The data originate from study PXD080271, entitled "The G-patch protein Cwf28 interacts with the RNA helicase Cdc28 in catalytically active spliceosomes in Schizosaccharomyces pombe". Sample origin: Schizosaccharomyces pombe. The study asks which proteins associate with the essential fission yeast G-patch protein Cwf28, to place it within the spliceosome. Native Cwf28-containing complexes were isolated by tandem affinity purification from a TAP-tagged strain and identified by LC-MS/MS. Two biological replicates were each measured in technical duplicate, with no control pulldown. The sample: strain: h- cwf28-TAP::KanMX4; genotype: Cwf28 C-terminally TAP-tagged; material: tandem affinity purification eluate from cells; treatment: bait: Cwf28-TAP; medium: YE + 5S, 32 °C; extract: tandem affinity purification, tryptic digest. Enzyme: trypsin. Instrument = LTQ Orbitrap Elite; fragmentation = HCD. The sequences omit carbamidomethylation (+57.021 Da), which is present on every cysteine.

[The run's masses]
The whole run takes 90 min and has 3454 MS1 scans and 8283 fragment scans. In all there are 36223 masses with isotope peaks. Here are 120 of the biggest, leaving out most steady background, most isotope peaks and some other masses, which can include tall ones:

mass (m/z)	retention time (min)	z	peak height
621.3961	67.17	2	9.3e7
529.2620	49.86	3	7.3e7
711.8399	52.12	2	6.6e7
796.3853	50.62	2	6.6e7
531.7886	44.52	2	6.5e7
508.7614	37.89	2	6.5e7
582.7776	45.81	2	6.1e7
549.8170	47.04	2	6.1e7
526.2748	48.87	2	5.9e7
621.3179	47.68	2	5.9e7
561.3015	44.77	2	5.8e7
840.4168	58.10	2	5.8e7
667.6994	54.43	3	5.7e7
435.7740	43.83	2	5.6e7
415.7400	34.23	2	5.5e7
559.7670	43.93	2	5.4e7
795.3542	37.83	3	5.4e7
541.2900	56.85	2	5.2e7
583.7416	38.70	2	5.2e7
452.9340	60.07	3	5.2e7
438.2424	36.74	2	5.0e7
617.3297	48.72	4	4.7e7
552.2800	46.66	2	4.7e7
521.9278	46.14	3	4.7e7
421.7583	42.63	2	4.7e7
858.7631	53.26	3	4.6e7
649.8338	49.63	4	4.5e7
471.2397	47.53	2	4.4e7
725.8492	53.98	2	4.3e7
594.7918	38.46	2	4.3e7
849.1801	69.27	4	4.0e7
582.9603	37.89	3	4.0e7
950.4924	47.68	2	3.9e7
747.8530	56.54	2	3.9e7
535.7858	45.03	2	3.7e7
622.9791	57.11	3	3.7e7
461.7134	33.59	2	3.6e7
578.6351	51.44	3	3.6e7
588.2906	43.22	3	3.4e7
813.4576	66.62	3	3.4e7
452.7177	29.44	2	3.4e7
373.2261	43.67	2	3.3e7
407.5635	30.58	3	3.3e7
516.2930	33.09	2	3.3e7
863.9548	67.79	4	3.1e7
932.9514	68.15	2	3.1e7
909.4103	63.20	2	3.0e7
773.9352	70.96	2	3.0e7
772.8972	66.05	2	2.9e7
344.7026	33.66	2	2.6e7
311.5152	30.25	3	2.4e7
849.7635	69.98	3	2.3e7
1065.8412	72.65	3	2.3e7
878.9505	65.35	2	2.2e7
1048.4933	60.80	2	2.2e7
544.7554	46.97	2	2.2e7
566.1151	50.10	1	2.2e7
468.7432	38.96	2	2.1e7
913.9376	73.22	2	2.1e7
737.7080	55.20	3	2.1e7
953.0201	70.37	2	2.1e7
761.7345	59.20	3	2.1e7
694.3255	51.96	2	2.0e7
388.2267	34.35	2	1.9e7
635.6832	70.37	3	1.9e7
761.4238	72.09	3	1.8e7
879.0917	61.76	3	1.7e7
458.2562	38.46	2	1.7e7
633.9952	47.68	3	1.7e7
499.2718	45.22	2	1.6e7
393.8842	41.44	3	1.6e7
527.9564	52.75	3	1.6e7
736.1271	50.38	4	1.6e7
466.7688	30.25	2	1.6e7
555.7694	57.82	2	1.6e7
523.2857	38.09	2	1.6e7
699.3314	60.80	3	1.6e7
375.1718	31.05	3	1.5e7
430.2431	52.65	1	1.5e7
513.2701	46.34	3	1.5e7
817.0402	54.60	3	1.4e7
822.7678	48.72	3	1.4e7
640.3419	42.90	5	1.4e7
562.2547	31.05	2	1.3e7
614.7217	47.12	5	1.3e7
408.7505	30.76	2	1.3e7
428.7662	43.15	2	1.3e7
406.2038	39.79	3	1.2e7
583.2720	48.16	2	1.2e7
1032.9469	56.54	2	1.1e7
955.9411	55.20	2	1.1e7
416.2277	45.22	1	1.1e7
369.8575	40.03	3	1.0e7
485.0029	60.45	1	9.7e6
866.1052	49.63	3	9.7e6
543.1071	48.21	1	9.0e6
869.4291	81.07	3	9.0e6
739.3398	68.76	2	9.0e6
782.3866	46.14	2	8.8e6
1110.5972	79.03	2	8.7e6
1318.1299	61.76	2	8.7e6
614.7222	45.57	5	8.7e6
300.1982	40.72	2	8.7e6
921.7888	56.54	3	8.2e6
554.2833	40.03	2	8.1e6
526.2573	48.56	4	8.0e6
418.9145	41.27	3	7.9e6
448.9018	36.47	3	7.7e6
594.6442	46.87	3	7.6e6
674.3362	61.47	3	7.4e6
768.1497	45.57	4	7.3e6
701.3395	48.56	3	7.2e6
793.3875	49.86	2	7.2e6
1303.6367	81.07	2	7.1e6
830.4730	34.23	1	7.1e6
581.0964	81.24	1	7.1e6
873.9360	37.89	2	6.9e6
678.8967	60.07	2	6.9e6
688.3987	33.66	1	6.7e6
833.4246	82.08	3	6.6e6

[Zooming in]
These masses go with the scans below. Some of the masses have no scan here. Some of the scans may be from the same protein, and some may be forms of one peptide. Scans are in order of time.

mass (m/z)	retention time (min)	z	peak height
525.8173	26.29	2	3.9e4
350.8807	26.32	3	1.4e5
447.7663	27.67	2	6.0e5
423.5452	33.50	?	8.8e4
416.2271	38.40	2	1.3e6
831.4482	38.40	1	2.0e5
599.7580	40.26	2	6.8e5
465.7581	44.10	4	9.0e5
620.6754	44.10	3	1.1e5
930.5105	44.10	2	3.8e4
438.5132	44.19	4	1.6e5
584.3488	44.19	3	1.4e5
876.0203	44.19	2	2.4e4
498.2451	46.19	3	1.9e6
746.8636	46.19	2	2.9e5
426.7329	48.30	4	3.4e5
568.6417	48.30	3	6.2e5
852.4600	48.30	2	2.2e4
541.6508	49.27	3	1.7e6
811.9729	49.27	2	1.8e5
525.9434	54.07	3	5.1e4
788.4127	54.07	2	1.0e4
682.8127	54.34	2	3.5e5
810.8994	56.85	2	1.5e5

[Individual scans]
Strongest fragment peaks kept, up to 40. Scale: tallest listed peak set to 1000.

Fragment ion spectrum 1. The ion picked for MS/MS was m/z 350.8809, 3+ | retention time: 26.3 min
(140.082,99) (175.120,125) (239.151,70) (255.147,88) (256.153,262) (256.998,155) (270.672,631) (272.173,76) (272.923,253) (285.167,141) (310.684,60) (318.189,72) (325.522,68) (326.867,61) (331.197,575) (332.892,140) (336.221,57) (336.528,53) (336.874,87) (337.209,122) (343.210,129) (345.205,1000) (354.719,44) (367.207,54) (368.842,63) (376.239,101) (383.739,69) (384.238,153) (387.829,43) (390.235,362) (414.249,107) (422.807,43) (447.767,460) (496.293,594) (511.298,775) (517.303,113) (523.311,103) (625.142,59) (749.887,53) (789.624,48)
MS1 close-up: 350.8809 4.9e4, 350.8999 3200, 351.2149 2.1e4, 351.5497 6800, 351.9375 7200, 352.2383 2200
First choice: RQVRPAAPR
Confidence: 99%
Other candidates: -
Fragment assignments: y1 175.120; y2-17 255.147; y5^2+ 256.153; b4^2+ 270.672; y2 272.173; b2 285.167; b5-17^2+ 310.684; y3 343.210; precursor-17^3+ 345.205; b6^2+ 354.719; b3-17 367.207; y7^2+ 383.739; b3 384.238; b7^2+ 390.235; y4 414.249; y8^2+ 447.767; y5 511.298; b4-17 523.311

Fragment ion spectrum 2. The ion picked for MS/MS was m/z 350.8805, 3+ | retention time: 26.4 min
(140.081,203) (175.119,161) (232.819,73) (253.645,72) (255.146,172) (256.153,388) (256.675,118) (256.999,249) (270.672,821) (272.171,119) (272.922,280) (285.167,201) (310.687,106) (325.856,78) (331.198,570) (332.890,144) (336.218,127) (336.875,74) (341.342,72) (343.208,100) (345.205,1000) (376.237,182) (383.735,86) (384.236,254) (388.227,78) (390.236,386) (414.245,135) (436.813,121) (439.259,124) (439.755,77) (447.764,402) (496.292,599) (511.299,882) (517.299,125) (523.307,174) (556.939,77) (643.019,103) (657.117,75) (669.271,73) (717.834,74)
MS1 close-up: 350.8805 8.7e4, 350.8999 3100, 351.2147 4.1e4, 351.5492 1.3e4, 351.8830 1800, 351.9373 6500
Same precursor as scan 1 and at about the same time. The peaks in common include scan 1's y1, y2, y3, y4, y5, y5^2+, y7^2+ and y8^2+.
First choice: RQVRPAAPR
Confidence: 99%
Other candidates: -
Fragment assignments: y1 175.119; y2-17 255.146; y5^2+ 256.153; b4^2+ 270.672; y2 272.171; b2 285.167; b5-17^2+ 310.687; y3 343.208; precursor-17^3+ 345.205; y7^2+ 383.735; b3 384.236; b7^2+ 390.236; y4 414.245; y8-17^2+ 439.259; y8^2+ 447.764; y5 511.299; b4-17 523.307

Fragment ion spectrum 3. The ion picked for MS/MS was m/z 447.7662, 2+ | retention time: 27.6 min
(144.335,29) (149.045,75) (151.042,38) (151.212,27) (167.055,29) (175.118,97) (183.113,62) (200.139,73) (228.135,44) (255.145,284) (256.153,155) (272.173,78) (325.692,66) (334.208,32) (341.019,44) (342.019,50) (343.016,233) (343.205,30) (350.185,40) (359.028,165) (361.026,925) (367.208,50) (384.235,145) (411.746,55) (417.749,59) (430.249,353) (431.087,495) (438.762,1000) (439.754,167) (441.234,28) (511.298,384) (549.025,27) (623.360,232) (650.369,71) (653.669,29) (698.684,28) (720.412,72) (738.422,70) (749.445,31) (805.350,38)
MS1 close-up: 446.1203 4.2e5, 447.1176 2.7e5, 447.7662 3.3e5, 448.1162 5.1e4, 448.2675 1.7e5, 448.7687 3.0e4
Compared with scan 2, the neutral mass is about 156.10 Da lighter. Shared peaks include scan 2's y1, y2, y3, y5 and y5^2+. Shifted by that mass: scan 2's b3 to 228.135 (b2 here).
First choice: QVRPAAPR
Confidence: 98%
Other candidates: -
Fragment assignments: y1 175.118; a2 200.139; b2 228.135; y2-17 255.145; y5^2+ 256.153; y2 272.173; y6-17^2+ 325.692; y6^2+ 334.208; y3 343.205; b3-17 367.208; b3 384.235; precursor-18^2+ 438.762; y5 511.298; b6 623.360; y6-17 650.369; b7 720.412; y7-17 749.445

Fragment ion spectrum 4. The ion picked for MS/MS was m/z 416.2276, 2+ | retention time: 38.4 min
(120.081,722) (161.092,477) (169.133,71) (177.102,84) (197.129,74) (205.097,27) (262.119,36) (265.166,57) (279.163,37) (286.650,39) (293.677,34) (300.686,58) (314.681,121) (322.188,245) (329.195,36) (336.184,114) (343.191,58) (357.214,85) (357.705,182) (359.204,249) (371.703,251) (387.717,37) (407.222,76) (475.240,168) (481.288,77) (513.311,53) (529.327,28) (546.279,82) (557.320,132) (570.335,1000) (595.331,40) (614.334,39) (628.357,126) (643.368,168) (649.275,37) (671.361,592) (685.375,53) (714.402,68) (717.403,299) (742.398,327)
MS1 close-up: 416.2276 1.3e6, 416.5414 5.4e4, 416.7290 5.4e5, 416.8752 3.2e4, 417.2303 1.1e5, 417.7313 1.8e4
First choice: GGFGRPVAA
Confidence: 99%
Other candidates: -
Fragment assignments: immonium F 120.081; y2 161.092; internal PV-28 169.133; internal GF-28 177.102; internal PV 197.129; internal GF 205.097; b3 262.119; b6^2+ 286.650; b7^2+ 336.184; y4 357.214; y7^2+ 359.204; b8^2+ 371.703; y8^2+ 387.717; precursor-18^2+ 407.222; b5 475.240; y5 513.311; y6 570.335; a7 643.368; b7 671.361; a8 714.402; y7 717.403; b8 742.398

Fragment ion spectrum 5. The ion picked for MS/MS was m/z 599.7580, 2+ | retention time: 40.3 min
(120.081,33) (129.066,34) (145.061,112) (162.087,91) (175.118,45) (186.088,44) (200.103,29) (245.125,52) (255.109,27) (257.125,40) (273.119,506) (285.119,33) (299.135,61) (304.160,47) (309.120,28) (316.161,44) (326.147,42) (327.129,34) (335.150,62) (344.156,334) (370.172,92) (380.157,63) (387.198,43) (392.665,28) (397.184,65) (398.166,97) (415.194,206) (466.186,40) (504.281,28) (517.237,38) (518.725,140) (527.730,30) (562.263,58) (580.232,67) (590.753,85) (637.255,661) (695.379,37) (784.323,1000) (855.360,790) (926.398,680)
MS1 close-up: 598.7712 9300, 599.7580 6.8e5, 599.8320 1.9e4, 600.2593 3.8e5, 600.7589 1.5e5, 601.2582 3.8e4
First choice: SGQAAFGNMCR
Confidence: 99%
Other candidates: -
Fragment assignments: immonium F 120.081; b2 145.061; y1 175.118; internal GQ 186.088; internal QA 200.103; a3 245.125; b3-18 255.109; internal GQA 257.125; b3 273.119; a4 316.161; b4-18 326.147; b4-17 327.129; y2 335.150; b4 344.156; a5 387.198; y6^2+ 392.665; b5-18 397.184; b5-17 398.166; b5 415.194; y3 466.186; y9^2+ 527.730; b6 562.263; y4 580.232; precursor-18^2+ 590.753; y5 637.255; y6 784.323; y7 855.360; y8 926.398

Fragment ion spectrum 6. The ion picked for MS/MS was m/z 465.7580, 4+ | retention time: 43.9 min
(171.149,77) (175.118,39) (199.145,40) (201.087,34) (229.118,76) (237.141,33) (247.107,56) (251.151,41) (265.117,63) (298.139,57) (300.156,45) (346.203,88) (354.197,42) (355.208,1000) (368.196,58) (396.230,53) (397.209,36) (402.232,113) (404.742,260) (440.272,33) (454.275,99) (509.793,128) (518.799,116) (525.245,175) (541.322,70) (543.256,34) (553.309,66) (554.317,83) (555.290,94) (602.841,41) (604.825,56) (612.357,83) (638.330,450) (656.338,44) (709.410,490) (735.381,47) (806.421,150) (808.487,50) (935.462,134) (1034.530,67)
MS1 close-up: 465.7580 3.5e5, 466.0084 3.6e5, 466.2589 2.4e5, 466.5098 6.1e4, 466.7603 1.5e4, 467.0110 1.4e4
First choice: EYLHLPAEVVPATHKR
Confidence: 99%
Other candidates: -
Fragment assignments: internal VV-28 171.149; y1 175.118; internal VV 199.145; internal AE 201.087; internal EV 229.118; y6^3+ 237.141; internal LH 251.151; a2 265.117; internal PAE 298.139; internal AEV 300.156; y9^3+ 346.203; y6^2+ 355.208; b6-18^2+ 368.196; y7-17^2+ 396.230; internal PAEV 397.209; y11^3+ 402.232; y7^2+ 404.742; y3 440.272; y8^2+ 454.275; y9-18^2+ 509.793; y9^2+ 518.799; b4-18 525.245; y4 541.322; b4 543.256; y10^2+ 554.317; y11^2+ 602.841; y5 612.357; b5-18 638.330; b5 656.338; y6 709.410; b6-18 735.381; b7-18 806.421; y7 808.487; b8-18 935.462; b9-18 1034.530

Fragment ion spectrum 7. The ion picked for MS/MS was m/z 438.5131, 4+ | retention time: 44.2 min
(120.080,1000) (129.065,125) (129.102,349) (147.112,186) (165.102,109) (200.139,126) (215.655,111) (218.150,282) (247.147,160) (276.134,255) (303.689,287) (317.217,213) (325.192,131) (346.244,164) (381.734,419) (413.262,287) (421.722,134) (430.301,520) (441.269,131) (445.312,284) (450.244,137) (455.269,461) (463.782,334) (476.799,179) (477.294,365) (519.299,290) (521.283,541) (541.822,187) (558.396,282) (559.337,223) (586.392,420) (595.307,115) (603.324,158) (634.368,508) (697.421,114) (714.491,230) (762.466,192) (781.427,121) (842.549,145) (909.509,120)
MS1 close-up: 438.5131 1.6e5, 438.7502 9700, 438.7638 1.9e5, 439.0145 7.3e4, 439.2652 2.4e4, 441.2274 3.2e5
First choice: KAIHQALFQQGVLVAK
Confidence: 75%
Other candidates: AIHQALFQQGVLVAKK 10%
The evidence is split between these peptides.
Fragment assignments, taking the likeliest candidate: immonium F 120.080; y1-18 129.102; y1 147.112; b2 200.139; y4^2+ 215.655; y2 218.150; internal FQ 276.134; y3 317.217; b6^2+ 325.192; b7^2+ 381.734; y4 430.301; internal AIHQ 450.244; b8^2+ 455.269; b9^2+ 519.299; y6 586.392; b11-17^2+ 603.324; y7-17 697.421; b7 762.466

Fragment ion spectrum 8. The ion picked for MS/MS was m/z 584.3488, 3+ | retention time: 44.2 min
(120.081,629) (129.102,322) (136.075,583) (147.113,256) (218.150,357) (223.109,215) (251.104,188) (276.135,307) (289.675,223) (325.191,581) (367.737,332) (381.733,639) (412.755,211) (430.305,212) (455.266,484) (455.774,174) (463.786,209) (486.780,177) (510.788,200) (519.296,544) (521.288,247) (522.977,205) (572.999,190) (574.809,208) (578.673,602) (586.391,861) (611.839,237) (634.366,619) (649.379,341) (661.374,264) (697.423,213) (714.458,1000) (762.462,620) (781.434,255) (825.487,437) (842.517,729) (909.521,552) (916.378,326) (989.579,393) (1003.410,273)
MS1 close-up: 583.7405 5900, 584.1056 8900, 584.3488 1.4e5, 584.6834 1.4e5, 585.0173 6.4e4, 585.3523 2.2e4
First choice: KAIHQALFQQGVLVAK
Confidence: 99%
Other candidates: -
Fragment assignments: immonium F 120.081; y1-18 129.102; y1 147.113; y2 218.150; internal FQ 276.135; b5^2+ 289.675; b6^2+ 325.191; b7^2+ 381.733; y4 430.305; b8^2+ 455.266; y9-17^2+ 486.780; b9-17^2+ 510.788; b9^2+ 519.296; b10-17^2+ 574.809; precursor-17^3+ 578.673; y6 586.391; b11^2+ 611.839; b6 649.379; b12^2+ 661.374; y7-17 697.423; y7 714.458; b7 762.462; y8-17 825.487; y8 842.517; b8 909.521; y9 989.579

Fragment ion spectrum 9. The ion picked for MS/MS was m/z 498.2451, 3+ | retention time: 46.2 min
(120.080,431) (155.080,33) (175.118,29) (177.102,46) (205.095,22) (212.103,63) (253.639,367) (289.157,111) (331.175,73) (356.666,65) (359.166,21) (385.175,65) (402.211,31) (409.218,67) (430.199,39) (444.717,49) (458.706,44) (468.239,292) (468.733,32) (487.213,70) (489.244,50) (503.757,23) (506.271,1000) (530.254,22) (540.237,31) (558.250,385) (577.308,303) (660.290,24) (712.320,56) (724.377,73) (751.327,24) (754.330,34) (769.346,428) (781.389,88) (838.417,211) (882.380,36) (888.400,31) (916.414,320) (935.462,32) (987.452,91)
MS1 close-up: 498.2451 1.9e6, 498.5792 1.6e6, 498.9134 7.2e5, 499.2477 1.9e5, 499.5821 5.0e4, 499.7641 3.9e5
First choice: KDDGAAPGGFAPSFR
Confidence: 99%
Other candidates: -
Fragment assignments: immonium F 120.080; internal PG 155.080; y1 175.118; internal GF-28 177.102; internal GF 205.095; internal PGG 212.103; y4^2+ 253.639; y5^2+ 289.157; b8^2+ 356.666; b9^2+ 385.175; y3 409.218; b10^2+ 458.706; y9^2+ 468.239; b5 487.213; y4-17 489.244; y10^2+ 503.757; y4 506.271; a6 530.254; b6-18 540.237; b6 558.250; y5 577.308; b8 712.320; y6 724.377; b9 769.346; y7 781.389; y8 838.417; b10 916.414; y9 935.462; b11 987.452

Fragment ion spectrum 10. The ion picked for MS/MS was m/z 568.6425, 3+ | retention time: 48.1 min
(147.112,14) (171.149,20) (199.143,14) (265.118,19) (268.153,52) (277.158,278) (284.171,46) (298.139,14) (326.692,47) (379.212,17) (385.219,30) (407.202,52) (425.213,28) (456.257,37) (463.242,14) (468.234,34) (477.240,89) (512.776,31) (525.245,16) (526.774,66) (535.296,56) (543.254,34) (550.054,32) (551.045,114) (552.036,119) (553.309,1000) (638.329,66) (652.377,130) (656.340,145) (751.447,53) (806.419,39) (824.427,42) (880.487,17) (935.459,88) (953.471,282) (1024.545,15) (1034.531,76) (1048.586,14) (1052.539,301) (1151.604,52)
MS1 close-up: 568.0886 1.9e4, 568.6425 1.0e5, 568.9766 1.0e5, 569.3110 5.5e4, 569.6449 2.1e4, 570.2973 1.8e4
Relative to scan 6, the neutral mass is about 156.10 Da lighter. Recurring here: scan 6's b4 and b5. Moved by the same mass, divided by the ion's charge: scan 6's y3 to 284.171 (y2 here), y4 to 385.219 (y3 here), y5 to 456.257 (y4 here), y6 to 553.309 (y5 here), y6^2+ to 277.158 (y5^2+ here).
First choice: EYLHLPAEVVPATHK
Confidence: 99%
Other candidates: -
Fragment assignments: y1 147.112; internal VV-28 171.149; internal VV 199.143; a2 265.118; y5-18^2+ 268.153; y5^2+ 277.158; y2 284.171; internal PAE 298.139; y6^2+ 326.692; y3 385.219; internal PATH 407.202; y4 456.257; b8-18^2+ 468.234; b8^2+ 477.240; b4-18 525.245; b9^2+ 526.774; y5-18 535.296; b4 543.254; y5 553.309; b5-18 638.329; y6 652.377; b5 656.340; y7 751.447; b7-18 806.419; b7 824.427; y8 880.487; b8-18 935.459; b8 953.471; a9 1024.545; b9-18 1034.531; y10 1048.586; b9 1052.539; b10 1151.604

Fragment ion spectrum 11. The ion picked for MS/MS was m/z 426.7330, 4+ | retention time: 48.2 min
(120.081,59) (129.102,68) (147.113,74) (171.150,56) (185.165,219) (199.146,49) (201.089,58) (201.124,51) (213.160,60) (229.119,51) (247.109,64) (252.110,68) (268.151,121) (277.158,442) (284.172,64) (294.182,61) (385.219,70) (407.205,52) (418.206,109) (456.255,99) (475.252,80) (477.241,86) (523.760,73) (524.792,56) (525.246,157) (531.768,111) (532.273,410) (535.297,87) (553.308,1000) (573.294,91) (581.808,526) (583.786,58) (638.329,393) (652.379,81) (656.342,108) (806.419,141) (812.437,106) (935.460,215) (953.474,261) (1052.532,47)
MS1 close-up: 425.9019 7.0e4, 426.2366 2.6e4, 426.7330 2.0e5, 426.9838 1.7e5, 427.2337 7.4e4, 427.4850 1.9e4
Same neutral mass as scan 10, at another charge and at about the same time. Recurring here: scan 10's b9, y1, y2, y3, y4, y5, y5^2+ and y6.
First choice: EYLHLPAEVVPATHK
Confidence: 99%
Other candidates: -
Fragment assignments: y1-18 129.102; y1 147.113; internal VV-28 171.150; internal VV 199.146; internal EV-28 201.124; internal EV 229.119; y5-18^2+ 268.151; y5^2+ 277.158; y2 284.172; y3 385.219; internal PATH 407.205; y4 456.255; b8^2+ 477.241; y10^2+ 524.792; b4-18 525.246; y5-18 535.297; y5 553.308; b5-18 638.329; y6 652.379; b5 656.342; b7-18 806.419; b8-18 935.460; b8 953.474; b9 1052.532

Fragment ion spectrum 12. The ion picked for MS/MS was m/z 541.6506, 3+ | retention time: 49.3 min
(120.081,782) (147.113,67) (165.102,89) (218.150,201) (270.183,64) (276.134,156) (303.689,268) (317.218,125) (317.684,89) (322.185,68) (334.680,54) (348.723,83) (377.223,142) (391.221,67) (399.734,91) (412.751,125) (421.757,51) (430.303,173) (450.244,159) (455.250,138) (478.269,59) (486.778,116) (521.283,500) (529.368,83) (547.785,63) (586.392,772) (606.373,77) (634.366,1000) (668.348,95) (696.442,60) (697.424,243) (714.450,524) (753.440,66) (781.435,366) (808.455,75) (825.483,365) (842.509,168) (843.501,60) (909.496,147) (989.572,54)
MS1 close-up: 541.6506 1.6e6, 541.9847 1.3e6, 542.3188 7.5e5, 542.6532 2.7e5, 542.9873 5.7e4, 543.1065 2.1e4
Relative to scan 8, the neutral mass is about 128.09 Da lighter. The peaks in common include scan 8's y1, y2, y4, y6, y7, y8 and y9. Shifted by that mass, divided by the ion's charge: that scan's b6 to 521.283 (b5 here), b7 to 634.366 (b6 here), b7^2+ to 317.684 (b6^2+ here), b8 to 781.435 (b7 here), b8^2+ to 391.221 (b7^2+ here).
First choice: AIHQALFQQGVLVAK
Confidence: 99%
Other candidates: -
Fragment assignments: immonium F 120.081; y1 147.113; y2 218.150; internal GVL 270.183; internal FQ 276.134; y3 317.218; b6^2+ 317.684; b3 322.185; b7^2+ 391.221; y8^2+ 421.757; y4 430.303; b4 450.244; b8^2+ 455.250; y9-17^2+ 486.778; b5 521.283; y5 529.368; b10^2+ 547.785; y6 586.392; a6 606.373; b6 634.366; y7-17 697.424; y7 714.450; a7 753.440; b7 781.435; y8-17 825.483; y8 842.509; b8 909.496; y9 989.572

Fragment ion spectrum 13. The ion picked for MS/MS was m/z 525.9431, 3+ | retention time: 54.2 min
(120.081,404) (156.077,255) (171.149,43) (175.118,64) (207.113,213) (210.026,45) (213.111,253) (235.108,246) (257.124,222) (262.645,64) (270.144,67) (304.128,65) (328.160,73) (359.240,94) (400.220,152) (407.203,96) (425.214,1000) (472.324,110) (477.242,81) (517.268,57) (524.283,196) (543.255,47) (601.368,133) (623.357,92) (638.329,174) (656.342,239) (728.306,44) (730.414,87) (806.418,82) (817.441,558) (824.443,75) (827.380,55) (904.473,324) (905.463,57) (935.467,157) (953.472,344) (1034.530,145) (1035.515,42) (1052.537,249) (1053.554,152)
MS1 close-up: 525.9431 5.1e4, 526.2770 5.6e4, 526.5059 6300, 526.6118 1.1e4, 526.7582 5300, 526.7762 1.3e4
Compared with scan 11, the neutral mass is about 128.10 Da lighter. The peaks in common include scan 11's b5, b8, b8^2+ and b9. Shifted by that mass, divided by the ion's charge: scan 11's y2 to 156.077 (y1 here), y3 to 257.124 (y2 here), y4 to 328.160 (y3 here), y5 to 425.214 (y4 here), y5^2+ to 213.111 (y4^2+ here).
First choice: EYLHLPAEVVPATH
Confidence: 99%
Other candidates: -
Fragment assignments: y1 156.077; y4^2+ 213.111; y2 257.124; y5^2+ 262.645; internal PAT 270.144; y3 328.160; y4-18 407.203; y4 425.214; b8^2+ 477.242; y5 524.283; b4 543.255; y6 623.357; b5-18 638.329; b5 656.342; b7-18 806.418; b8-18 935.467; b8 953.472; b9-18 1034.530; b9 1052.537

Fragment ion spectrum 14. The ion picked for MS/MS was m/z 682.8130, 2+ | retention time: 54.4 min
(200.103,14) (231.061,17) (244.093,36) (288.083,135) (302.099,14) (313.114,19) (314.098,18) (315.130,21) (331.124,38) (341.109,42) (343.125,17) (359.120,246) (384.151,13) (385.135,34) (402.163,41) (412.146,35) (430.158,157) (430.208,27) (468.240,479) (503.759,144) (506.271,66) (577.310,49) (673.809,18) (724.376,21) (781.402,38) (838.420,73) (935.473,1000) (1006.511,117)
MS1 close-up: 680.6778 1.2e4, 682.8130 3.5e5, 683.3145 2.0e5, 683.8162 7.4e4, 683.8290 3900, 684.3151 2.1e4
Against scan 9, this peptide measures about 128.10 Da lighter. Recurring here: that scan's y4, y5, y6, y7, y8, y9, y9^2+ and y10^2+. Shifted by that mass: scan 9's b5 to 359.120 (b4 here), b6 to 430.158 (b5 here).
First choice: DDGAAPGGFAPSFR
Confidence: 99%
Other candidates: -
Fragment assignments: internal GAA 200.103; b2 231.061; internal DGA 244.093; b3 288.083; internal DGAA 315.130; a4 331.124; b4-18 341.109; b4 359.120; a5 402.163; b5-18 412.146; b5 430.158; internal PGGFA 430.208; y9^2+ 468.240; y10^2+ 503.759; y4 506.271; y5 577.310; precursor-18^2+ 673.809; y6 724.376; y7 781.402; y8 838.420; y9 935.473; y10 1006.511

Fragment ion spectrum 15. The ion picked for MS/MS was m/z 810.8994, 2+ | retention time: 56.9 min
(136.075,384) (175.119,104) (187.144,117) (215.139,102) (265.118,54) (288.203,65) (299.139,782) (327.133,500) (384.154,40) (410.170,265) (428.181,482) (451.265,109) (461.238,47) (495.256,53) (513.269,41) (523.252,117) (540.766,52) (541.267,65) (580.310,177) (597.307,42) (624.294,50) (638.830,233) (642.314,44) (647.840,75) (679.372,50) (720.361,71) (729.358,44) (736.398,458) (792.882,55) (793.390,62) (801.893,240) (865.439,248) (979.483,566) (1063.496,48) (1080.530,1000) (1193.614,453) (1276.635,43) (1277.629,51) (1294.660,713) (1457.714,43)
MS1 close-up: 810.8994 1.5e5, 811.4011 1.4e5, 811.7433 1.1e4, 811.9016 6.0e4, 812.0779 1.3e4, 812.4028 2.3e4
First choice: YYTLTNEGVEYLR
Confidence: 99%
Other candidates: -
Fragment assignments: immonium Y 136.075; y1 175.119; internal TL-28 187.144; internal TL 215.139; internal YT 265.118; y2 288.203; a2 299.139; b2 327.133; b3-18 410.170; b3 428.181; y3 451.265; a4 513.269; b4-18 523.252; y9^2+ 540.766; b4 541.267; y4 580.310; y10^2+ 597.307; y11-18^2+ 638.830; b5 642.314; y11^2+ 647.840; y5 679.372; y12-18^2+ 720.361; y12^2+ 729.358; y6 736.398; precursor-18^2+ 801.893; y7 865.439; y8 979.483; y9-17 1063.496; y9 1080.530; y10 1193.614; y11-17 1277.629; y11 1294.660; y12 1457.714

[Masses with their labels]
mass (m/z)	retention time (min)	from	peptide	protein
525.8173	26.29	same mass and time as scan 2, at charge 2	RQVRPAAPR	rps1002
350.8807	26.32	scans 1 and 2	RQVRPAAPR	rps1002
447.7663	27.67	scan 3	QVRPAAPR	rps1002
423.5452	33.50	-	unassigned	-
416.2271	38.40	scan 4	GGFGRPVAA	rps1002
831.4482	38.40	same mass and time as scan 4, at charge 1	GGFGRPVAA	rps1002
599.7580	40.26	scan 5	SGQAAFGNMCR	rpl401 (or a close relative)
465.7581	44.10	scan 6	EYLHLPAEVVPATHKR	rps1002 (or a close relative)
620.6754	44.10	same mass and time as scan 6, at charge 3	EYLHLPAEVVPATHKR	rps1002 (or a close relative)
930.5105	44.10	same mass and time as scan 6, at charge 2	EYLHLPAEVVPATHKR	rps1002 (or a close relative)
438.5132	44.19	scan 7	KAIHQALFQQGVLVAK (uncertain)	rps1002, if the peptide is right
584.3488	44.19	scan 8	KAIHQALFQQGVLVAK	rps1002
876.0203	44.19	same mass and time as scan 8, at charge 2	KAIHQALFQQGVLVAK	rps1002
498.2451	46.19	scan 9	KDDGAAPGGFAPSFR	rps1002
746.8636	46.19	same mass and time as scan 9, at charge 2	KDDGAAPGGFAPSFR	rps1002
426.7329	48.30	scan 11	EYLHLPAEVVPATHK	rps1002 (or a close relative)
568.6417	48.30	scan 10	EYLHLPAEVVPATHK	rps1002 (or a close relative)
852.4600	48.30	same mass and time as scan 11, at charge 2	EYLHLPAEVVPATHK	rps1002 (or a close relative)
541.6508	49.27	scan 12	AIHQALFQQGVLVAK	rps1002
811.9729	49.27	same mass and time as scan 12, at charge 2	AIHQALFQQGVLVAK	rps1002
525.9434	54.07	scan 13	EYLHLPAEVVPATH	rps1002 (or a close relative)
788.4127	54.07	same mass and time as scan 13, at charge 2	EYLHLPAEVVPATH	rps1002 (or a close relative)
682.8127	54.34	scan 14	DDGAAPGGFAPSFR	rps1002
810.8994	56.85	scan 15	YYTLTNEGVEYLR	rps1002 (or a close relative)

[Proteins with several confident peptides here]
- Scans 1, 2, 3, 4, 6, 8, 9, 10, 11, 12, 13, 14 and 15: 11 peptides of Small ribosomal subunit protein eS10B (rps1002, O13614). These scans cover residues 9-24, 65-101 and 124-147 of its 147 residues. 4 of the peptides could also come from a close relative. Scan 7 may belong here too.